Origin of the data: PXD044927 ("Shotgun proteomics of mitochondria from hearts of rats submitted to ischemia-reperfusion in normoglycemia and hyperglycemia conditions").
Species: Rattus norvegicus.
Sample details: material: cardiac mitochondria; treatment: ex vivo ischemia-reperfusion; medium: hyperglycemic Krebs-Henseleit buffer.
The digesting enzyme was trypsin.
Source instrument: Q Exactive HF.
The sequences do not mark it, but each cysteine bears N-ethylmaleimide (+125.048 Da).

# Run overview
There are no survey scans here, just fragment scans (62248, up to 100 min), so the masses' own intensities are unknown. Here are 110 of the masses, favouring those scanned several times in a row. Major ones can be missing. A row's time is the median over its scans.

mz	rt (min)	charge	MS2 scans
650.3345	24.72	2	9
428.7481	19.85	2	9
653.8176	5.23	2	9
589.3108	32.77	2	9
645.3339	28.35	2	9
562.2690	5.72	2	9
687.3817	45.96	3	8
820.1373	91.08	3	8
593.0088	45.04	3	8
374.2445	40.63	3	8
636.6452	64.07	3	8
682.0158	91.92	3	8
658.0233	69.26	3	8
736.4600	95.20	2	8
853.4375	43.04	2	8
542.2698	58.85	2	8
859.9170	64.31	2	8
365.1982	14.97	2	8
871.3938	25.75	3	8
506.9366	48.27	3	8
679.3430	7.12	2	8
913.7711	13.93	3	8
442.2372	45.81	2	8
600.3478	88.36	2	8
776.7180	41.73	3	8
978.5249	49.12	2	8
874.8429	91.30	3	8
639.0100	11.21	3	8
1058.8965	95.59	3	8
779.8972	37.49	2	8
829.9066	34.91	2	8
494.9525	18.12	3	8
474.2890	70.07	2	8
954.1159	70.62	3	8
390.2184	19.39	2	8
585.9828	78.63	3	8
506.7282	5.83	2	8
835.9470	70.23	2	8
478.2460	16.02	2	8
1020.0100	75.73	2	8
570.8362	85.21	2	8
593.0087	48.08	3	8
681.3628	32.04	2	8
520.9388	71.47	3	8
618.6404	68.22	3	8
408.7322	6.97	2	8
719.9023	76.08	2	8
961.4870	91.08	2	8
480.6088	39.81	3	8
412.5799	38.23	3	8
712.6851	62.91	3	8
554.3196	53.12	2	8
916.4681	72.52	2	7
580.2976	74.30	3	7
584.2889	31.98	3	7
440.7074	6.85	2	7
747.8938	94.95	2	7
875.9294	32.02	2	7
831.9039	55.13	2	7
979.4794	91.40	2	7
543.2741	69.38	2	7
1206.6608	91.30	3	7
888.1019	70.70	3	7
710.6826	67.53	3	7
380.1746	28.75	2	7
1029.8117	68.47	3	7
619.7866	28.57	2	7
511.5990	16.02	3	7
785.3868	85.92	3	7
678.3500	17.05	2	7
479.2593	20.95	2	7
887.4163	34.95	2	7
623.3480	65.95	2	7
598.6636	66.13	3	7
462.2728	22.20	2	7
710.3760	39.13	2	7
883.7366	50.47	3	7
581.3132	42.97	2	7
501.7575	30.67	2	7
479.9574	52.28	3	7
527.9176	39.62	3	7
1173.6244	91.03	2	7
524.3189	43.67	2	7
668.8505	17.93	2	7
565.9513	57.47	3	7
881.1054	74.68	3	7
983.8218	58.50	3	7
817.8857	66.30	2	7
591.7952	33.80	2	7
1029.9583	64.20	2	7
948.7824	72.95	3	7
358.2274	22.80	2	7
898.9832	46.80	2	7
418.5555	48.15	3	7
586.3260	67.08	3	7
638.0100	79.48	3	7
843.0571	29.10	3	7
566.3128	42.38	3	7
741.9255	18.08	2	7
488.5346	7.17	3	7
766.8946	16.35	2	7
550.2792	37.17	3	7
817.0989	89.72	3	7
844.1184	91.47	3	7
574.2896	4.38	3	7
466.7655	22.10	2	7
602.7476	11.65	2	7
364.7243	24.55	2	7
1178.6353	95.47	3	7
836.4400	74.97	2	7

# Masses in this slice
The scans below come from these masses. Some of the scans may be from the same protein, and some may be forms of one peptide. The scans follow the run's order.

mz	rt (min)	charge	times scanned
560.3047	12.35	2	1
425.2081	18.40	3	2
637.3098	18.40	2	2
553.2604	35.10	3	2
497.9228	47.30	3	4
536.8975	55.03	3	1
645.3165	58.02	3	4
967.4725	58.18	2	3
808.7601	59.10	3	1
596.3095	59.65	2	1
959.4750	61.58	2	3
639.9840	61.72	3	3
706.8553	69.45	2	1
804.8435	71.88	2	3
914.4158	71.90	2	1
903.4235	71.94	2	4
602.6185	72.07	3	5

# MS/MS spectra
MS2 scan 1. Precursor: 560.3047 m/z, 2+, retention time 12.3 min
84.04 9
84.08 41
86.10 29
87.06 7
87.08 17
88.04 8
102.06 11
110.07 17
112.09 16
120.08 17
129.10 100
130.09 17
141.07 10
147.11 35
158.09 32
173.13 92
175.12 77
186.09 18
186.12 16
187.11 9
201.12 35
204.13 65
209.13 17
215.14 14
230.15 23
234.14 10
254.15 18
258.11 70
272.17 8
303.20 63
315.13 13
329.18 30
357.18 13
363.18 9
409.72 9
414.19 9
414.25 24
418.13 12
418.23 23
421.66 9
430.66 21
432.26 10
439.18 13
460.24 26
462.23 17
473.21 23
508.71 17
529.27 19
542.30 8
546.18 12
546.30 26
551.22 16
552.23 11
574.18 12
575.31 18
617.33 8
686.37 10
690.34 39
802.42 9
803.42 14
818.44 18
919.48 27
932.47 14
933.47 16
Leading candidate: SLTKDLGGNSK
Certainty: high
Other possibilities: nothing close
Peak labels: [(147.11, "y1"), (234.14, "y2"), (462.23, "y5"), (575.31, "y6"), (690.34, "y7"), (818.44, "y8"), (409.72, "y8^2+"), (919.48, "y9"), (460.24, "y9^2+"), (201.12, "b2"), (129.10, "y1-H2O"), (130.09, "y1-NH3"), (173.13, "a2"), (84.08, "imm. K-NH3"), (86.10, "imm. L/I"), (87.06, "imm. N"), (88.04, "imm. D")]

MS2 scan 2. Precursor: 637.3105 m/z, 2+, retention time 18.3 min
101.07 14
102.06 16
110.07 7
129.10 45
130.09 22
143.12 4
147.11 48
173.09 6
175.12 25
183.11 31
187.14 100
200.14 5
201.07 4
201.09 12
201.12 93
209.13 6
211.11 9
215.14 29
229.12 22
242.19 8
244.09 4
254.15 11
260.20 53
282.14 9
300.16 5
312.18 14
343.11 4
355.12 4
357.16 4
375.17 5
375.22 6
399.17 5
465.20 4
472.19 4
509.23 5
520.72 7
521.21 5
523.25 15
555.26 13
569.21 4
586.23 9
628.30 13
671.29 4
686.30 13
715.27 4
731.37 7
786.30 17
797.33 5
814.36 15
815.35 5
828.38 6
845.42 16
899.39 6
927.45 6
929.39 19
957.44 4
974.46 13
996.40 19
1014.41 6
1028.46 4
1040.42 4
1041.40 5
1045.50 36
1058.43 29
Leading candidate: EVAENCKDIK
Certainty: high
Other possibilities: nothing close
Peak labels: [(147.11, "y1"), (260.20, "y2"), (375.22, "y3"), (731.37, "y5"), (845.42, "y6"), (974.46, "y7"), (1045.50, "y8"), (523.25, "y8^2+"), (229.12, "b2"), (300.16, "b3"), (899.39, "b7"), (1014.41, "b8"), (129.10, "y1-H2O"), (130.09, "y1-NH3"), (242.19, "y2-H2O"), (957.44, "y7-NH3"), (1028.46, "y8-NH3"), (211.11, "b2-H2O"), (282.14, "b3-H2O"), (996.40, "b8-H2O"), (102.06, "a1"), (201.12, "a2"), (628.30, "prec-H2O^2+"), (244.09, "internal EN"), (343.11, "internal NC"), (357.16, "internal CK"), (472.19, "internal CKD"), (586.23, "internal NCKD")]
Likely interfering peptide: TLEDQMNEHR (2+, m/z 636.79): y1 175.12, b2 215.14, y2 312.18, y4 555.26, y5 686.30, y6 814.36, y7 929.39, y8 1058.43

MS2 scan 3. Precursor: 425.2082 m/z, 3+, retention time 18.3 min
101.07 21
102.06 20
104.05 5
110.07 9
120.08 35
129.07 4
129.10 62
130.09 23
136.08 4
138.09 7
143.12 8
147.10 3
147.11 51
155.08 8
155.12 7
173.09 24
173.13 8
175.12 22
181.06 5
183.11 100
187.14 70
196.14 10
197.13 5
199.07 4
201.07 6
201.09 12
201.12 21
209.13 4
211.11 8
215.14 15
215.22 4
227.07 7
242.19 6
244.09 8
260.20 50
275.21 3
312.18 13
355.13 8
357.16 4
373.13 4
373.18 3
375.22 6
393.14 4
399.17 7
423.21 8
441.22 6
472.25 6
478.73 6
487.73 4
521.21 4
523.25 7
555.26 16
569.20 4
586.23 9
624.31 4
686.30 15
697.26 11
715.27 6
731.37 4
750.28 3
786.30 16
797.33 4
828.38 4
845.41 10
Same neutral mass as scan 2, at another charge and at about the same time. The peaks in common include that scan's y1, y2, y3, y5, y6 and y8^2+.
Leading candidate: EVAENCKDIK
Certainty: high
Other possibilities: nothing close
Peak labels: [(147.11, "y1"), (260.20, "y2"), (375.22, "y3"), (731.37, "y5"), (845.41, "y6"), (423.21, "y6^2+"), (487.73, "y7^2+"), (523.25, "y8^2+"), (129.10, "y1-H2O"), (130.09, "y1-NH3"), (242.19, "y2-H2O"), (828.38, "y6-NH3"), (478.73, "y7-H2O^2+"), (211.11, "b2-H2O"), (102.06, "a1"), (201.12, "a2"), (586.23, "internal NCKD")]

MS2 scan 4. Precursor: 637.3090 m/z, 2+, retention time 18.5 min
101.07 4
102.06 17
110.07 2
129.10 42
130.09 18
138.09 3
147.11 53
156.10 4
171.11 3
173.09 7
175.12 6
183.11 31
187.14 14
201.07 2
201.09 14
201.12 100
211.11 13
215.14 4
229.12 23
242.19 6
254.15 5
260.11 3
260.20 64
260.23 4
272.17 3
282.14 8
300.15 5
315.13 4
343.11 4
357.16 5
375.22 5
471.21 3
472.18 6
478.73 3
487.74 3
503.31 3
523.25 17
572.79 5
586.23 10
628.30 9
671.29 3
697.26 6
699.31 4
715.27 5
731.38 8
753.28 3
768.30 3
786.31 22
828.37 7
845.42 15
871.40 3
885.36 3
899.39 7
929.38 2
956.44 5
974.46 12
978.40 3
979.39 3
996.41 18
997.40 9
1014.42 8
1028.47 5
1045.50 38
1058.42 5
The same neutral mass as scan 3, in a different charge state and at about the same time. Recurring here: that scan's y1, y2, y3, y5, y6, y7^2+ and y8^2+.
Leading candidate: EVAENCKDIK
Certainty: high
Other possibilities: nothing close
Peak labels: [(147.11, "y1"), (260.20, "y2"), (375.22, "y3"), (503.31, "y4"), (731.38, "y5"), (845.42, "y6"), (974.46, "y7"), (487.74, "y7^2+"), (1045.50, "y8"), (523.25, "y8^2+"), (572.79, "y9^2+"), (229.12, "b2"), (300.15, "b3"), (899.39, "b7"), (1014.42, "b8"), (129.10, "y1-H2O"), (130.09, "y1-NH3"), (242.19, "y2-H2O"), (956.44, "y7-H2O"), (478.73, "y7-H2O^2+"), (1028.47, "y8-NH3"), (211.11, "b2-H2O"), (282.14, "b3-H2O"), (753.28, "b6-H2O"), (996.41, "b8-H2O"), (102.06, "a1"), (201.12, "a2"), (871.40, "a7"), (628.30, "prec-H2O^2+"), (171.11, "internal VA"), (315.13, "internal AEN"), (343.11, "internal NC"), (357.16, "internal CK"), (472.18, "internal CKD"), (586.23, "internal NCKD")]

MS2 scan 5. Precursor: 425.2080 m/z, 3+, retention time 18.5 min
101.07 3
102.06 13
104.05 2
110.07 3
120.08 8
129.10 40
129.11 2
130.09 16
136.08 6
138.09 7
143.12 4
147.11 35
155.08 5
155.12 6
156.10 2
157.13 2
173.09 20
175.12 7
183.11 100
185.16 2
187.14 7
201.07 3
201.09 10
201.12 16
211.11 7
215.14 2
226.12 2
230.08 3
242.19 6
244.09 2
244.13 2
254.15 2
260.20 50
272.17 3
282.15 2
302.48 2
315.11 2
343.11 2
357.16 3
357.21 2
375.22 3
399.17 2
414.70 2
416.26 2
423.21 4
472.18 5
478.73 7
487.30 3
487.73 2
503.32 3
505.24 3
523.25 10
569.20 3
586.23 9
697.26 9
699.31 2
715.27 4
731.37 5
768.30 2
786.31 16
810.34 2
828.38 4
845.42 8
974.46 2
The same precursor as scan 3 and at about the same time. Shared peaks include that scan's y1, y2, y3, y5, y6, y6^2+, y7^2+ and y8^2+.
Leading candidate: EVAENCKDIK
Certainty: high
Other possibilities: nothing close
Peak labels: [(147.11, "y1"), (260.20, "y2"), (375.22, "y3"), (503.32, "y4"), (731.37, "y5"), (845.42, "y6"), (423.21, "y6^2+"), (974.46, "y7"), (487.73, "y7^2+"), (523.25, "y8^2+"), (129.10, "y1-H2O"), (130.09, "y1-NH3"), (242.19, "y2-H2O"), (357.21, "y3-H2O"), (414.70, "y6-NH3^2+"), (478.73, "y7-H2O^2+"), (211.11, "b2-H2O"), (282.15, "b3-H2O"), (102.06, "a1"), (201.12, "a2"), (472.18, "internal CKD"), (586.23, "internal NCKD")]

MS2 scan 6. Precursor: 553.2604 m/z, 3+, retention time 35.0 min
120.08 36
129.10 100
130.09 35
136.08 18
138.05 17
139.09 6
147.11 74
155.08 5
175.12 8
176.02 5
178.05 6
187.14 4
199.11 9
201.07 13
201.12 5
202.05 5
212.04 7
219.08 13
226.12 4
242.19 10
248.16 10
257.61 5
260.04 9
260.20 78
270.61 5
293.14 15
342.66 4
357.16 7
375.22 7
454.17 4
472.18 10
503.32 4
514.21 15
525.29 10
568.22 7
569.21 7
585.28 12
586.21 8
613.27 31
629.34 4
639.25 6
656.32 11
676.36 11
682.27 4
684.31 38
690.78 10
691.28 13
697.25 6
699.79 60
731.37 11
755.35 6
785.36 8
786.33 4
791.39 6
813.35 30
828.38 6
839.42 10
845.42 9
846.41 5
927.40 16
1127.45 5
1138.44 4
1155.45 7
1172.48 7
Relative to scan 2, this peptide measures about 384.15 Da heavier. Recurring here: scan 2's y1, y2, y3, y5 and y6. Moved by the same mass: that scan's b2 to 613.27 (b4 here), b3 to 684.31 (b5 here).
Leading candidate: CREVAENCKDIK
Certainty: high
Other possibilities: nothing close
Peak labels: [(147.11, "y1"), (260.20, "y2"), (375.22, "y3"), (503.32, "y4"), (731.37, "y5"), (845.42, "y6"), (514.21, "b3"), (257.61, "b3^2+"), (613.27, "b4"), (684.31, "b5"), (342.66, "b5^2+"), (813.35, "b6"), (927.40, "b7"), (1155.45, "b8"), (699.79, "b10^2+"), (129.10, "y1-H2O"), (130.09, "y1-NH3"), (242.19, "y2-H2O"), (828.38, "y6-NH3"), (690.78, "b10-H2O^2+"), (691.28, "b10-NH3^2+"), (201.07, "a1"), (585.28, "a4"), (656.32, "a5"), (785.36, "a6"), (1127.45, "a8"), (357.16, "internal CK"), (472.18, "internal CKD")]

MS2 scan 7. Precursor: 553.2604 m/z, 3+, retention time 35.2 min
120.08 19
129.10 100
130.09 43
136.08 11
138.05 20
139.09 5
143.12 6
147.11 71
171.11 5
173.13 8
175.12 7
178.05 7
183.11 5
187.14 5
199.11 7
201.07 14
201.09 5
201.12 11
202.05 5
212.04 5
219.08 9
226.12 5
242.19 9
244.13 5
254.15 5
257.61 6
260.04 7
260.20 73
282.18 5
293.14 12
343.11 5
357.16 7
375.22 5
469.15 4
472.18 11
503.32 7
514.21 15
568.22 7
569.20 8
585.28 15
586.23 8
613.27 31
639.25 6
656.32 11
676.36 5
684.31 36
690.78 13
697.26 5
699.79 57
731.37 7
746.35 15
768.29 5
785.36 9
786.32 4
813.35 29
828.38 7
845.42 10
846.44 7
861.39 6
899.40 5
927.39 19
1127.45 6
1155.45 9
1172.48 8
Same precursor as scan 6 and at about the same time. The peaks in common include scan 6's b8, b10^2+, y1, y2, y3, y4, y5 and y6.
Leading candidate: CREVAENCKDIK
Certainty: high
Other possibilities: nothing close
Peak labels: [(147.11, "y1"), (260.20, "y2"), (375.22, "y3"), (503.32, "y4"), (731.37, "y5"), (845.42, "y6"), (514.21, "b3"), (257.61, "b3^2+"), (613.27, "b4"), (684.31, "b5"), (813.35, "b6"), (927.39, "b7"), (1155.45, "b8"), (699.79, "b10^2+"), (129.10, "y1-H2O"), (130.09, "y1-NH3"), (242.19, "y2-H2O"), (828.38, "y6-NH3"), (690.78, "b10-H2O^2+"), (201.07, "a1"), (585.28, "a4"), (656.32, "a5"), (785.36, "a6"), (899.40, "a7"), (1127.45, "a8"), (143.12, "internal VA-CO"), (171.11, "internal VA"), (201.09, "internal AE"), (244.13, "internal KD"), (343.11, "internal NC"), (357.16, "internal CK"), (472.18, "internal CKD"), (586.23, "internal NCKD")]

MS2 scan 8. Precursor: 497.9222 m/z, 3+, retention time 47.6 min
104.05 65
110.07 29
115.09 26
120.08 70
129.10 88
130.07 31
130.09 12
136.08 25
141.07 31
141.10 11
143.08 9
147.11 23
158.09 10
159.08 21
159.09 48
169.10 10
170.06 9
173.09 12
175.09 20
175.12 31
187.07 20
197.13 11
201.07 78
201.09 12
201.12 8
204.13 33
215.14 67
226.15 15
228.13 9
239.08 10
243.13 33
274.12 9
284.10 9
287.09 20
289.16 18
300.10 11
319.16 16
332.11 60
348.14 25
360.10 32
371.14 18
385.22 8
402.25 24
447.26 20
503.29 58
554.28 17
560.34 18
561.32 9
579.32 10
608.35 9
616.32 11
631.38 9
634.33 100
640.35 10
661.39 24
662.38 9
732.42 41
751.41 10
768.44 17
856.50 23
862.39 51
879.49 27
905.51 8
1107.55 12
Leading candidate: IEAACFATIKDGK
Certainty: high
Other possibilities: nothing close
Peak labels: [(147.11, "y1"), (204.13, "y2"), (319.16, "y3"), (447.26, "y4"), (560.34, "y5"), (661.39, "y6"), (732.42, "y7"), (879.49, "y8"), (1107.55, "y9"), (554.28, "y9^2+"), (243.13, "b2"), (129.10, "y1-H2O"), (130.09, "y1-NH3"), (215.14, "a2"), (371.14, "internal AAC"), (120.08, "imm. F")]

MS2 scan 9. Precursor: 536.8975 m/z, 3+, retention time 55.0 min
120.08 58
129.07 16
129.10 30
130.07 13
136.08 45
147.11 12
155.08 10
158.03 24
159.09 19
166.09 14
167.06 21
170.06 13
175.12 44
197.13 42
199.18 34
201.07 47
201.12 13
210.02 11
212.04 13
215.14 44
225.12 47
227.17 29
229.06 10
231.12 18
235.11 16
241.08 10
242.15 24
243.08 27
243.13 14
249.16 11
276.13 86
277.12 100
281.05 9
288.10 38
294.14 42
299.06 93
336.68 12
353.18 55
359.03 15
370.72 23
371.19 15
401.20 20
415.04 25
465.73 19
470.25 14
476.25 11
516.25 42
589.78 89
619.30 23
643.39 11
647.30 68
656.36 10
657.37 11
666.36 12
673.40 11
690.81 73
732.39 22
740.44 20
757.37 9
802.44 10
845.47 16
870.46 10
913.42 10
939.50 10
Leading candidate: CSDFTEEICRR
Certainty: high
Other possibilities: nothing close
Peak labels: [(175.12, "y1"), (336.68, "y4^2+"), (401.20, "y5^2+"), (465.73, "y6^2+"), (516.25, "y7^2+"), (589.78, "y8^2+"), (647.30, "y9^2+"), (690.81, "y10^2+"), (913.42, "y6-NH3"), (201.07, "a1"), (288.10, "a2"), (120.08, "imm. F")]

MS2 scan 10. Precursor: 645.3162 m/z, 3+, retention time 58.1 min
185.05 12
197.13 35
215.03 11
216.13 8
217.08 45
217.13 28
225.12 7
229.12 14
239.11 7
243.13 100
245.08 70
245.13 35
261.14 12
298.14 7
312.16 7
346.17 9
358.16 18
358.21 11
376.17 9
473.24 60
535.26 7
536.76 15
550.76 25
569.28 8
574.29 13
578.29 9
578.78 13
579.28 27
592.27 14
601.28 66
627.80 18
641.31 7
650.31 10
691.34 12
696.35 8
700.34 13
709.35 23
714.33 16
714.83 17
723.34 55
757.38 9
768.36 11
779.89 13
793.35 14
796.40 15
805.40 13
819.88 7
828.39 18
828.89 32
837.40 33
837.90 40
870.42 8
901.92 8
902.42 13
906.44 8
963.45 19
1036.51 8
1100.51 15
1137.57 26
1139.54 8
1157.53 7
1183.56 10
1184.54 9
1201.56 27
Leading candidate: KSM[Oxidation]TASGNLGHTPFLDEL
Certainty: high
Other possibilities: nothing close
Peak labels: [(261.14, "y2"), (376.17, "y3"), (700.34, "y13^2+"), (216.13, "b2"), (535.26, "b5"), (793.35, "b8"), (963.45, "b10"), (1100.51, "b11"), (550.76, "b11^2+"), (1201.56, "b12"), (601.28, "b12^2+"), (723.34, "b14^2+"), (779.89, "b15^2+"), (837.40, "b16^2+"), (901.92, "b17^2+"), (243.13, "y2-H2O"), (358.16, "y3-H2O"), (691.34, "y13-H2O^2+"), (1036.51, "b11-CH4SO"), (1137.57, "b12-CH4SO"), (1183.56, "b12-H2O"), (1184.54, "b12-NH3"), (592.27, "b12-H2O^2+"), (714.33, "b14-H2O^2+"), (714.83, "b14-NH3^2+"), (828.39, "b16-H2O^2+"), (828.89, "b16-NH3^2+"), (217.08, "internal DE-CO"), (217.13, "internal PF-CO"), (229.12, "internal LD"), (239.11, "internal HT"), (245.08, "internal DE"), (245.13, "internal PF"), (346.17, "internal TPF"), (473.24, "internal PFLD"), (837.90, "b16^2+ isotope"), (902.42, "b17^2+ isotope")]

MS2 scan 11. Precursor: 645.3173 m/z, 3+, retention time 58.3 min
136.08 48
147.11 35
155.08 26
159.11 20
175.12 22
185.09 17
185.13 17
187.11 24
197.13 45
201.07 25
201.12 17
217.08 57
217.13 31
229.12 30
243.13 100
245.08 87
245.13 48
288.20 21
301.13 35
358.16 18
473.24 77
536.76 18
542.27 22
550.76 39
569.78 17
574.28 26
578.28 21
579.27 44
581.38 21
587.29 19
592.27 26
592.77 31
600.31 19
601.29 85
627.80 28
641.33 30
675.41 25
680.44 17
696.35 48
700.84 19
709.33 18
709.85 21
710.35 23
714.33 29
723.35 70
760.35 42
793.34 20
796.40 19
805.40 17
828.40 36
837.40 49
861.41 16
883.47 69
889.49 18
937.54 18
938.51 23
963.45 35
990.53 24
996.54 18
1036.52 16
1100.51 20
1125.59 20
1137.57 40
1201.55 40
The same precursor as scan 10 and at about the same time. Recurring here: that scan's b8, b10, b11, b11^2+, b12, b12^2+, b14^2+ and b16^2+.
Leading candidate: KSM[Oxidation]TASGNLGHTPFLDEL
Certainty: fairly high
Other possibilities: nothing close
Peak labels: [(793.34, "b8"), (963.45, "b10"), (1100.51, "b11"), (550.76, "b11^2+"), (1201.55, "b12"), (601.29, "b12^2+"), (723.35, "b14^2+"), (837.40, "b16^2+"), (243.13, "y2-H2O"), (358.16, "y3-H2O"), (1036.52, "b11-CH4SO"), (592.27, "b12-H2O^2+"), (592.77, "b12-NH3^2+"), (714.33, "b14-H2O^2+"), (828.40, "b16-H2O^2+"), (473.24, "internal PFLD")]

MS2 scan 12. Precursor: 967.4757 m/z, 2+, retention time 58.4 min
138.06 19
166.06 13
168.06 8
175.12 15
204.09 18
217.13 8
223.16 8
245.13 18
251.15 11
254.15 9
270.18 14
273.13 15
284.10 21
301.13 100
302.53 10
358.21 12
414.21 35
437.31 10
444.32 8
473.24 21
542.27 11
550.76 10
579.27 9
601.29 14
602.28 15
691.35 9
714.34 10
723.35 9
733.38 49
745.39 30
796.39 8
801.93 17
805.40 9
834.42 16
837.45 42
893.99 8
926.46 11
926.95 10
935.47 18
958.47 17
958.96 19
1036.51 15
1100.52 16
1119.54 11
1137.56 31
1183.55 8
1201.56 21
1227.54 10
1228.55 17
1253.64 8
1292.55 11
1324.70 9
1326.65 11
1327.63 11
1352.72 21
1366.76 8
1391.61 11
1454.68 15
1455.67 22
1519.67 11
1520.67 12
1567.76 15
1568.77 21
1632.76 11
The same neutral mass as scan 11, in a different charge state and at about the same time. Recurring here: scan 11's b11, b11^2+, b12, b12^2+ and b14^2+.
Leading candidate: KSM[Oxidation]TASGNLGHTPFLDEL
Certainty: low
Other possibilities: nothing close
Peak labels: [(733.38, "y6"), (834.42, "y7"), (1100.52, "b11"), (550.76, "b11^2+"), (1201.56, "b12"), (601.29, "b12^2+"), (723.35, "b14^2+"), (691.35, "y13-H2O^2+"), (1137.56, "b12-CH4SO"), (1183.55, "b12-H2O"), (714.34, "b14-H2O^2+"), (935.47, "prec-CH4SO^2+"), (958.47, "prec-H2O^2+"), (958.96, "prec-NH3^2+")]

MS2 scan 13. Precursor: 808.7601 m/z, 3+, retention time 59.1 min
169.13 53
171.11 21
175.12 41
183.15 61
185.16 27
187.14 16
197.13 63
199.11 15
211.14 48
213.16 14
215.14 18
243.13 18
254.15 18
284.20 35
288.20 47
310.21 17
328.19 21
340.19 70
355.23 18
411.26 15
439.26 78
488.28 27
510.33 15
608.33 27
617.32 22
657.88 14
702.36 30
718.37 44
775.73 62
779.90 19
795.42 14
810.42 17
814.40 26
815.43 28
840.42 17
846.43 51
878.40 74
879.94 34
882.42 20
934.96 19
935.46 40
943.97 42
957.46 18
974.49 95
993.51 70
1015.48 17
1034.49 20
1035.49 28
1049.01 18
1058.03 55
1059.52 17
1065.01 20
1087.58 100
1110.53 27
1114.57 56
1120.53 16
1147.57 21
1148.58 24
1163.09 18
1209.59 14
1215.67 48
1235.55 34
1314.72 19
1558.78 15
Leading candidate: VPLEVQEADEVKLQQTEAELR
Certainty: high
Other possibilities: nothing close
Peak labels: [(175.12, "y1"), (288.20, "y2"), (488.28, "y4"), (617.32, "y5"), (718.37, "y6"), (846.43, "y7"), (974.49, "y8"), (1087.58, "y9"), (1215.67, "y10"), (608.33, "y10^2+"), (1314.72, "y11"), (657.88, "y11^2+"), (779.90, "y13^2+"), (815.43, "y14^2+"), (879.94, "y15^2+"), (943.97, "y16^2+"), (993.51, "y17^2+"), (1058.03, "y18^2+"), (1114.57, "y19^2+"), (1163.09, "y20^2+"), (775.73, "y20^3+"), (197.13, "b2"), (310.21, "b3"), (439.26, "b4"), (795.42, "b7"), (1110.53, "b10"), (1209.59, "b11"), (957.46, "y8-NH3"), (934.96, "y16-H2O^2+"), (935.46, "y16-NH3^2+"), (1049.01, "y18-H2O^2+"), (169.13, "a2"), (411.26, "a4"), (183.15, "internal PL-CO"), (211.14, "internal PL"), (215.14, "internal LE-CO"), (243.13, "internal LE"), (340.19, "internal PLE")]

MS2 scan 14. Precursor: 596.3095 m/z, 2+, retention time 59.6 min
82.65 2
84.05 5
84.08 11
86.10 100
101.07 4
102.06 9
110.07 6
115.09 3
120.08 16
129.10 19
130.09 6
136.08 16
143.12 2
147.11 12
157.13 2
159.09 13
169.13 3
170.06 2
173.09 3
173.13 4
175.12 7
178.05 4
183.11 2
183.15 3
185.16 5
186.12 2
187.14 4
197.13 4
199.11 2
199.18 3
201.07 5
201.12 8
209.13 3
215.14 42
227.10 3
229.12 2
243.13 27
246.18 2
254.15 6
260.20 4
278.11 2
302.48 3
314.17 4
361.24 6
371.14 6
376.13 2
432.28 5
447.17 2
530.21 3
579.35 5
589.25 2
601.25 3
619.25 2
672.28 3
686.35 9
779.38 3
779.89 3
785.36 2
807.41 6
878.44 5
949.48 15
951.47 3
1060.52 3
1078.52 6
Relative to scan 8, the neutral mass is about 300.14 Da lighter. Recurring here: scan 8's b2 and y1. Shifted by that mass: that scan's y5 to 260.20 (y2 here), y6 to 361.24 (y3 here), y7 to 432.28 (y4 here), y8 to 579.35 (y5 here), y9 to 807.41 (y6 here).
Leading candidate: IEAACFATIK
Certainty: high
Other possibilities: nothing close
Peak labels: [(147.11, "y1"), (260.20, "y2"), (361.24, "y3"), (432.28, "y4"), (579.35, "y5"), (807.41, "y6"), (878.44, "y7"), (949.48, "y8"), (1078.52, "y9"), (243.13, "b2"), (314.17, "b3"), (129.10, "y1-H2O"), (130.09, "y1-NH3"), (1060.52, "y9-H2O"), (215.14, "a2"), (173.09, "internal AT"), (371.14, "internal AAC"), (376.13, "internal CF"), (447.17, "internal ACF"), (84.05, "imm. E-H2O"), (84.08, "imm. K-NH3"), (86.10, "imm. L/I"), (102.06, "imm. E"), (120.08, "imm. F")]

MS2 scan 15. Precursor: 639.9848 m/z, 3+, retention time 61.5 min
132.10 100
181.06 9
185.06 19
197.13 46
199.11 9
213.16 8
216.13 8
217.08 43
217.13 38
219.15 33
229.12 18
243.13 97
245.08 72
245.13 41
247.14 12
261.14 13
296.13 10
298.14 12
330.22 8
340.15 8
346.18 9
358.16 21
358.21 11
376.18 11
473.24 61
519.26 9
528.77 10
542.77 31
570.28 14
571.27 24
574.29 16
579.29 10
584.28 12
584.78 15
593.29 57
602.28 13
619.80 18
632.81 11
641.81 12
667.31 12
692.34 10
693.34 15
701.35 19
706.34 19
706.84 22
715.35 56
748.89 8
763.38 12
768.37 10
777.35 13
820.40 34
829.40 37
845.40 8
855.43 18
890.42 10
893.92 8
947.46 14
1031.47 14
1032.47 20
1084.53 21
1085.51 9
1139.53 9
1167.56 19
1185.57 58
Compared with scan 10, the neutral mass is about 15.99 Da lighter. Shared peaks include that scan's b2 and y2. Shifted by that mass, divided by the ion's charge: that scan's b5 to 519.26, b8 to 777.35, b10 to 947.46, b11 to 1084.53, b11^2+ to 542.77.
Leading candidate: KSMTASGNLGHTPFLDEL
Certainty: high
Other possibilities: nothing close
Peak labels: [(132.10, "y1"), (261.14, "y2"), (216.13, "b2"), (519.26, "b5"), (777.35, "b8"), (947.46, "b10"), (1084.53, "b11"), (542.77, "b11^2+"), (1185.57, "b12"), (593.29, "b12^2+"), (641.81, "b13^2+"), (715.35, "b14^2+"), (829.40, "b16^2+"), (893.92, "b17^2+"), (243.13, "y2-H2O"), (358.16, "y3-H2O"), (619.80, "y11-NH3^2+"), (199.11, "b2-NH3"), (1167.56, "b12-H2O"), (584.28, "b12-H2O^2+"), (584.78, "b12-NH3^2+"), (632.81, "b13-H2O^2+"), (706.34, "b14-H2O^2+"), (763.38, "b15-NH3^2+"), (820.40, "b16-H2O^2+"), (217.08, "internal DE-CO"), (217.13, "internal PF-CO"), (229.12, "internal LD"), (245.08, "internal DE"), (245.13, "internal PF"), (296.13, "internal GHT"), (346.18, "internal TPF"), (473.24, "internal PFLD"), (602.28, "internal PFLDE"), (706.84, "b14-H2O^2+ isotope")]

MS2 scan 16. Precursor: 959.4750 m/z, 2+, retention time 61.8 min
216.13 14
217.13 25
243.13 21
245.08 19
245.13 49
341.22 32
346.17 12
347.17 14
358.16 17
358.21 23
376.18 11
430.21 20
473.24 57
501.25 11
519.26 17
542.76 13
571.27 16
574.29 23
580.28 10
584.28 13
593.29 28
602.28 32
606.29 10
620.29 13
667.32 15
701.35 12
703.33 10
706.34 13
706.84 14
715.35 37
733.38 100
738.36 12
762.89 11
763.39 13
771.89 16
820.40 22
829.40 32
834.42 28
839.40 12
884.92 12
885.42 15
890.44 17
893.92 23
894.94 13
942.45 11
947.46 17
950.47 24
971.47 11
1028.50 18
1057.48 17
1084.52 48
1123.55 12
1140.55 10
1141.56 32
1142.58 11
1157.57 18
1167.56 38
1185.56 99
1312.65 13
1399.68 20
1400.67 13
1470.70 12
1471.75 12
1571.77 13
Same neutral mass as scan 15, at another charge and at about the same time. Recurring here: scan 15's b10, b11, b11^2+, b12, b12^2+, b14^2+, b16^2+ and b17^2+.
Leading candidate: KSMTASGNLGHTPFLDEL
Certainty: high
Other possibilities: nothing close
Peak labels: [(733.38, "y6"), (834.42, "y7"), (1028.50, "y9"), (1312.65, "y12"), (1399.68, "y13"), (1571.77, "y15"), (216.13, "b2"), (347.17, "b3"), (519.26, "b5"), (606.29, "b6"), (890.44, "b9"), (947.46, "b10"), (1084.52, "b11"), (542.76, "b11^2+"), (1185.56, "b12"), (593.29, "b12^2+"), (715.35, "b14^2+"), (771.89, "b15^2+"), (829.40, "b16^2+"), (893.92, "b17^2+"), (243.13, "y2-H2O"), (358.16, "y3-H2O"), (430.21, "b4-H2O"), (501.25, "b5-H2O"), (1167.56, "b12-H2O"), (584.28, "b12-H2O^2+"), (706.34, "b14-H2O^2+"), (762.89, "b15-H2O^2+"), (820.40, "b16-H2O^2+"), (884.92, "b17-H2O^2+"), (1157.57, "a12"), (950.47, "prec-H2O^2+"), (217.13, "internal PF-CO"), (245.08, "internal DE"), (245.13, "internal PF"), (346.17, "internal TPF"), (358.21, "internal PFL"), (473.24, "internal PFLD"), (602.28, "internal PFLDE"), (706.84, "b14-H2O^2+ isotope"), (763.39, "b15-H2O^2+ isotope"), (885.42, "b17-H2O^2+ isotope")]

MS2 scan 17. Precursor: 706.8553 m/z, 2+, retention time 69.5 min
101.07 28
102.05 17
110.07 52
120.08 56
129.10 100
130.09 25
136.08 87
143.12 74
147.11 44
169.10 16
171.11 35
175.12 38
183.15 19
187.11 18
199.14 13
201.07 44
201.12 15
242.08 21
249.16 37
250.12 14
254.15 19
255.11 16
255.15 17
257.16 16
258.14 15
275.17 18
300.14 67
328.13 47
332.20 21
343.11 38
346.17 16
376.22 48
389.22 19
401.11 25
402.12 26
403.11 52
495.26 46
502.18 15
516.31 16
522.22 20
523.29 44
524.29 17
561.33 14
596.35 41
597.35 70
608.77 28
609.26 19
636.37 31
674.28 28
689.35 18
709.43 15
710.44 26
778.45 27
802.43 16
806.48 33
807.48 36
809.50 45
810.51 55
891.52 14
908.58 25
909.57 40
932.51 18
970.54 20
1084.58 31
Leading candidate: not identified

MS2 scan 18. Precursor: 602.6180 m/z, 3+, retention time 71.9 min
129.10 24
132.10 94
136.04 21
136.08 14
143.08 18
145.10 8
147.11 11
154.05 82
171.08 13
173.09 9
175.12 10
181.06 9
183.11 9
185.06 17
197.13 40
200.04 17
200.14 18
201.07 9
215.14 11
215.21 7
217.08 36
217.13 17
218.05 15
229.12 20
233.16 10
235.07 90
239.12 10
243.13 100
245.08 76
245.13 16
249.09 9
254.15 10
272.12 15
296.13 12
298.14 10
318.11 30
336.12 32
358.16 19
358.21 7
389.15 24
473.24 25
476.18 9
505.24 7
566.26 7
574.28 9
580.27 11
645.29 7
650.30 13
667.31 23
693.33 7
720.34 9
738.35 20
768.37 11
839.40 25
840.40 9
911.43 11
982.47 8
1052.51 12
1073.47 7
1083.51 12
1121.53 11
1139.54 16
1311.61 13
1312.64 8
Leading candidate: SM[Oxidation]TASGNLGHTPFLDEL
Certainty: fairly high
Other possibilities: nothing close
Peak labels: [(132.10, "y1"), (235.07, "b2"), (336.12, "b3"), (1073.47, "b11"), (243.13, "y2-H2O"), (358.16, "y3-H2O"), (171.08, "b2-CH4SO"), (272.12, "b3-CH4SO"), (318.11, "b3-H2O"), (389.15, "b4-H2O"), (476.18, "b5-H2O"), (650.30, "b13-H2O^2+"), (296.13, "internal GHT"), (358.21, "internal PFL"), (473.24, "internal PFLD")]

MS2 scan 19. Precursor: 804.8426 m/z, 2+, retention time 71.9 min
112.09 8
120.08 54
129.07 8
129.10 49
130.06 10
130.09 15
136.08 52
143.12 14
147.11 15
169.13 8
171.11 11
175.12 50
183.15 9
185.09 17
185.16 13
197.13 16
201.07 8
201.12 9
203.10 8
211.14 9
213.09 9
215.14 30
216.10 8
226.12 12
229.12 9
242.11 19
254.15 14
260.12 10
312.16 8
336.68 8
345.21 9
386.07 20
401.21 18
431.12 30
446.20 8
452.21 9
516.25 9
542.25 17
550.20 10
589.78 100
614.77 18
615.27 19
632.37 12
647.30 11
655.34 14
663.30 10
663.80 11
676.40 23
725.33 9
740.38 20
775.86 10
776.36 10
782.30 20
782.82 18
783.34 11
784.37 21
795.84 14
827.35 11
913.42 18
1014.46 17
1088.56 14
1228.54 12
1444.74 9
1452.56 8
The same neutral mass as scan 9, in a different charge state, but 17 min later. The peaks in common include scan 9's y1, y5^2+, y7^2+, y8^2+ and y9^2+.
Leading candidate: CSDFTEEICRR
Certainty: high
Other possibilities: nothing close
Peak labels: [(175.12, "y1"), (401.21, "y5^2+"), (516.25, "y7^2+"), (589.78, "y8^2+"), (647.30, "y9^2+"), (431.12, "b3"), (542.25, "y3-NH3"), (655.34, "y4-NH3"), (784.37, "y5-NH3"), (913.42, "y6-NH3"), (1014.46, "y7-NH3"), (201.07, "a1"), (795.84, "prec-H2O^2+"), (112.09, "imm. R-NH3"), (120.08, "imm. F")]

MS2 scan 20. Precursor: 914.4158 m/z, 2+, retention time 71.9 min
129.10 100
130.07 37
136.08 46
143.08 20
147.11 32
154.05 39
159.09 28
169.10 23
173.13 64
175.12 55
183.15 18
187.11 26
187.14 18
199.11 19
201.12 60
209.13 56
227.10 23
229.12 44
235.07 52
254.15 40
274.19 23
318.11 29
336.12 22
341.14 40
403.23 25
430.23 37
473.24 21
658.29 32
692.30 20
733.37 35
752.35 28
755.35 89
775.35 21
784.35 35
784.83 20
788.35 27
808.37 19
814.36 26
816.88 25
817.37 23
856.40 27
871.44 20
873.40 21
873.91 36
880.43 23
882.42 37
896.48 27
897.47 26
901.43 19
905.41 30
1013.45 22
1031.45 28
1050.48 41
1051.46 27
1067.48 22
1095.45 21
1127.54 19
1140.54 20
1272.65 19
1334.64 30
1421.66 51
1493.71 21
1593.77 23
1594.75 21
Leading candidate: SM[Oxidation]TASGNLGHTPFLDEL + a sodium ion in place of a proton (+21.982 Da) (site open)
Certainty: fairly high
Other possibilities: nothing close
Peak labels: [(658.29, "y5"), (755.35, "y6"), (856.40, "y7"), (1050.48, "y9"), (1334.64, "y12"), (1421.66, "y13"), (1593.77, "y15"), (235.07, "b2"), (336.12, "b3"), (784.35, "b15^2+"), (318.11, "b3-H2O"), (775.35, "b15-H2O^2+"), (905.41, "prec-H2O^2+")]

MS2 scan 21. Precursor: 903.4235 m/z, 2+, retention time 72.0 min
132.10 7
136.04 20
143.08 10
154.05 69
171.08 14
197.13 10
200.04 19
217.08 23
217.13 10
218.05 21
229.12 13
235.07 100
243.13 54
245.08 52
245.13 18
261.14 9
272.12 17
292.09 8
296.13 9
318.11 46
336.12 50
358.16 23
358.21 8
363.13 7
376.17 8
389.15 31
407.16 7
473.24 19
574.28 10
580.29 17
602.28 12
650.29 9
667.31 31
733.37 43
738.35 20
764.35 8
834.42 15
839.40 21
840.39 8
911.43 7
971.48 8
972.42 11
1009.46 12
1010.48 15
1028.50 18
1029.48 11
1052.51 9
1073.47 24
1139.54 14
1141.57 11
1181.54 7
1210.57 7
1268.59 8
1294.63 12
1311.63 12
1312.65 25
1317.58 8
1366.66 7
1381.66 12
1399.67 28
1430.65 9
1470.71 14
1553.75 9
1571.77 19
The same neutral mass as scan 18, at another charge and at about the same time. Shared peaks include that scan's b2, b3, b11 and y1.
Leading candidate: SM[Oxidation]TASGNLGHTPFLDEL
Certainty: high
Other possibilities: nothing close
Peak labels: [(132.10, "y1"), (261.14, "y2"), (376.17, "y3"), (733.37, "y6"), (834.42, "y7"), (971.48, "y8"), (1028.50, "y9"), (1141.57, "y10"), (1312.65, "y12"), (1399.67, "y13"), (1470.71, "y14"), (1571.77, "y15"), (235.07, "b2"), (336.12, "b3"), (407.16, "b4"), (972.42, "b10"), (1073.47, "b11"), (1317.58, "b13"), (1430.65, "b14"), (243.13, "y2-H2O"), (358.16, "y3-H2O"), (1010.48, "y9-H2O"), (1294.63, "y12-H2O"), (1381.66, "y13-H2O"), (1553.75, "y15-H2O"), (171.08, "b2-CH4SO"), (272.12, "b3-CH4SO"), (318.11, "b3-H2O"), (389.15, "b4-H2O"), (650.29, "b13-H2O^2+"), (764.35, "b15-H2O^2+"), (217.08, "internal DE-CO"), (217.13, "internal PF-CO"), (229.12, "internal LD"), (245.08, "internal DE"), (245.13, "internal PF"), (296.13, "internal GHT"), (358.21, "internal PFL"), (473.24, "internal PFLD"), (602.28, "internal PFLDE")]

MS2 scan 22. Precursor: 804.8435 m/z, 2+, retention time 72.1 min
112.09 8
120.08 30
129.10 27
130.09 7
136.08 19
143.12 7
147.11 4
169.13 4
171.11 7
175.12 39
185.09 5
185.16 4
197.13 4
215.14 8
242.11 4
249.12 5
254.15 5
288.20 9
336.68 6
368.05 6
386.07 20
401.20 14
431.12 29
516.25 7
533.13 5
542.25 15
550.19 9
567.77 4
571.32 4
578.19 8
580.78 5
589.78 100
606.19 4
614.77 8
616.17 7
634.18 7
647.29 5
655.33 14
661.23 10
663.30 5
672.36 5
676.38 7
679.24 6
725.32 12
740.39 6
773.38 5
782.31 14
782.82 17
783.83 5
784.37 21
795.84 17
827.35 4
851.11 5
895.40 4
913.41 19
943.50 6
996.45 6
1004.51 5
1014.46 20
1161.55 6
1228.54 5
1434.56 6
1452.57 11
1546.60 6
Same neutral mass as scan 9, at another charge, but 17 min later. Shared peaks include scan 9's y1, y5^2+, y7^2+, y8^2+ and y9^2+.
Leading candidate: CSDFTEEICRR
Certainty: high
Other possibilities: nothing close
Peak labels: [(175.12, "y1"), (672.36, "y4"), (401.20, "y5^2+"), (516.25, "y7^2+"), (589.78, "y8^2+"), (647.29, "y9^2+"), (431.12, "b3"), (578.19, "b4"), (679.24, "b5"), (1434.56, "b10"), (542.25, "y3-NH3"), (655.33, "y4-NH3"), (784.37, "y5-NH3"), (913.41, "y6-NH3"), (1014.46, "y7-NH3"), (580.78, "y8-H2O^2+"), (661.23, "b5-H2O"), (550.19, "a4"), (795.84, "prec-H2O^2+"), (249.12, "internal FT"), (112.09, "imm. R-NH3"), (120.08, "imm. F")]

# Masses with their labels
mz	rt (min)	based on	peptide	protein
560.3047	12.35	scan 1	SLTKDLGGNSK	Idh3a
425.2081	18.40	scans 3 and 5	EVAENCKDIK	Idh3a
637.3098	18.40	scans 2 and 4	EVAENCKDIK	Idh3a
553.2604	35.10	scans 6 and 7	CREVAENCKDIK	Idh3a
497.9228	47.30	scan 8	IEAACFATIKDGK	Idh3a
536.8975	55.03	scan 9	CSDFTEEICRR	Idh3a
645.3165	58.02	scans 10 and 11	KSM[Oxidation]TASGNLGHTPFLDEL	Uqcrc2
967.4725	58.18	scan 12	KSM[Oxidation]TASGNLGHTPFLDEL (uncertain)	Uqcrc2, if the peptide is right
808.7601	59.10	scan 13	VPLEVQEADEVKLQQTEAELR	Vars1
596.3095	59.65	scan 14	IEAACFATIK	Idh3a
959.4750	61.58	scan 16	KSMTASGNLGHTPFLDEL	Uqcrc2
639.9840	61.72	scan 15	KSMTASGNLGHTPFLDEL	Uqcrc2
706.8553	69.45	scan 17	unassigned	-
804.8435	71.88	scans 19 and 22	CSDFTEEICRR	Idh3a
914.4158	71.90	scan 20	SM[Oxidation]TASGNLGHTPFLDEL, carrying a sodium ion in place of a proton (+21.982 Da) at an undetermined site	Uqcrc2
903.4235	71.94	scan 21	SM[Oxidation]TASGNLGHTPFLDEL	Uqcrc2
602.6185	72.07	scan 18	SM[Oxidation]TASGNLGHTPFLDEL	Uqcrc2

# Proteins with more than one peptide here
- Scans 1, 2, 3, 4, 5, 6, 7, 8, 9, 14, 19 and 22: 6 peptides of Isocitrate dehydrogenase [NAD] subunit alpha, mitochondrial (Idh3a, Q99NA5). These scans cover residues 215-226 and 327-361 of its 366 residues.
- Scans 10, 11, 15, 16, 18, 20 and 21: 2 peptides of Cytochrome b-c1 complex subunit 2, mitochondrial (Uqcrc2, P32551). These scans cover residues 435-452 of its 452 residues. Scan 12 may belong here too.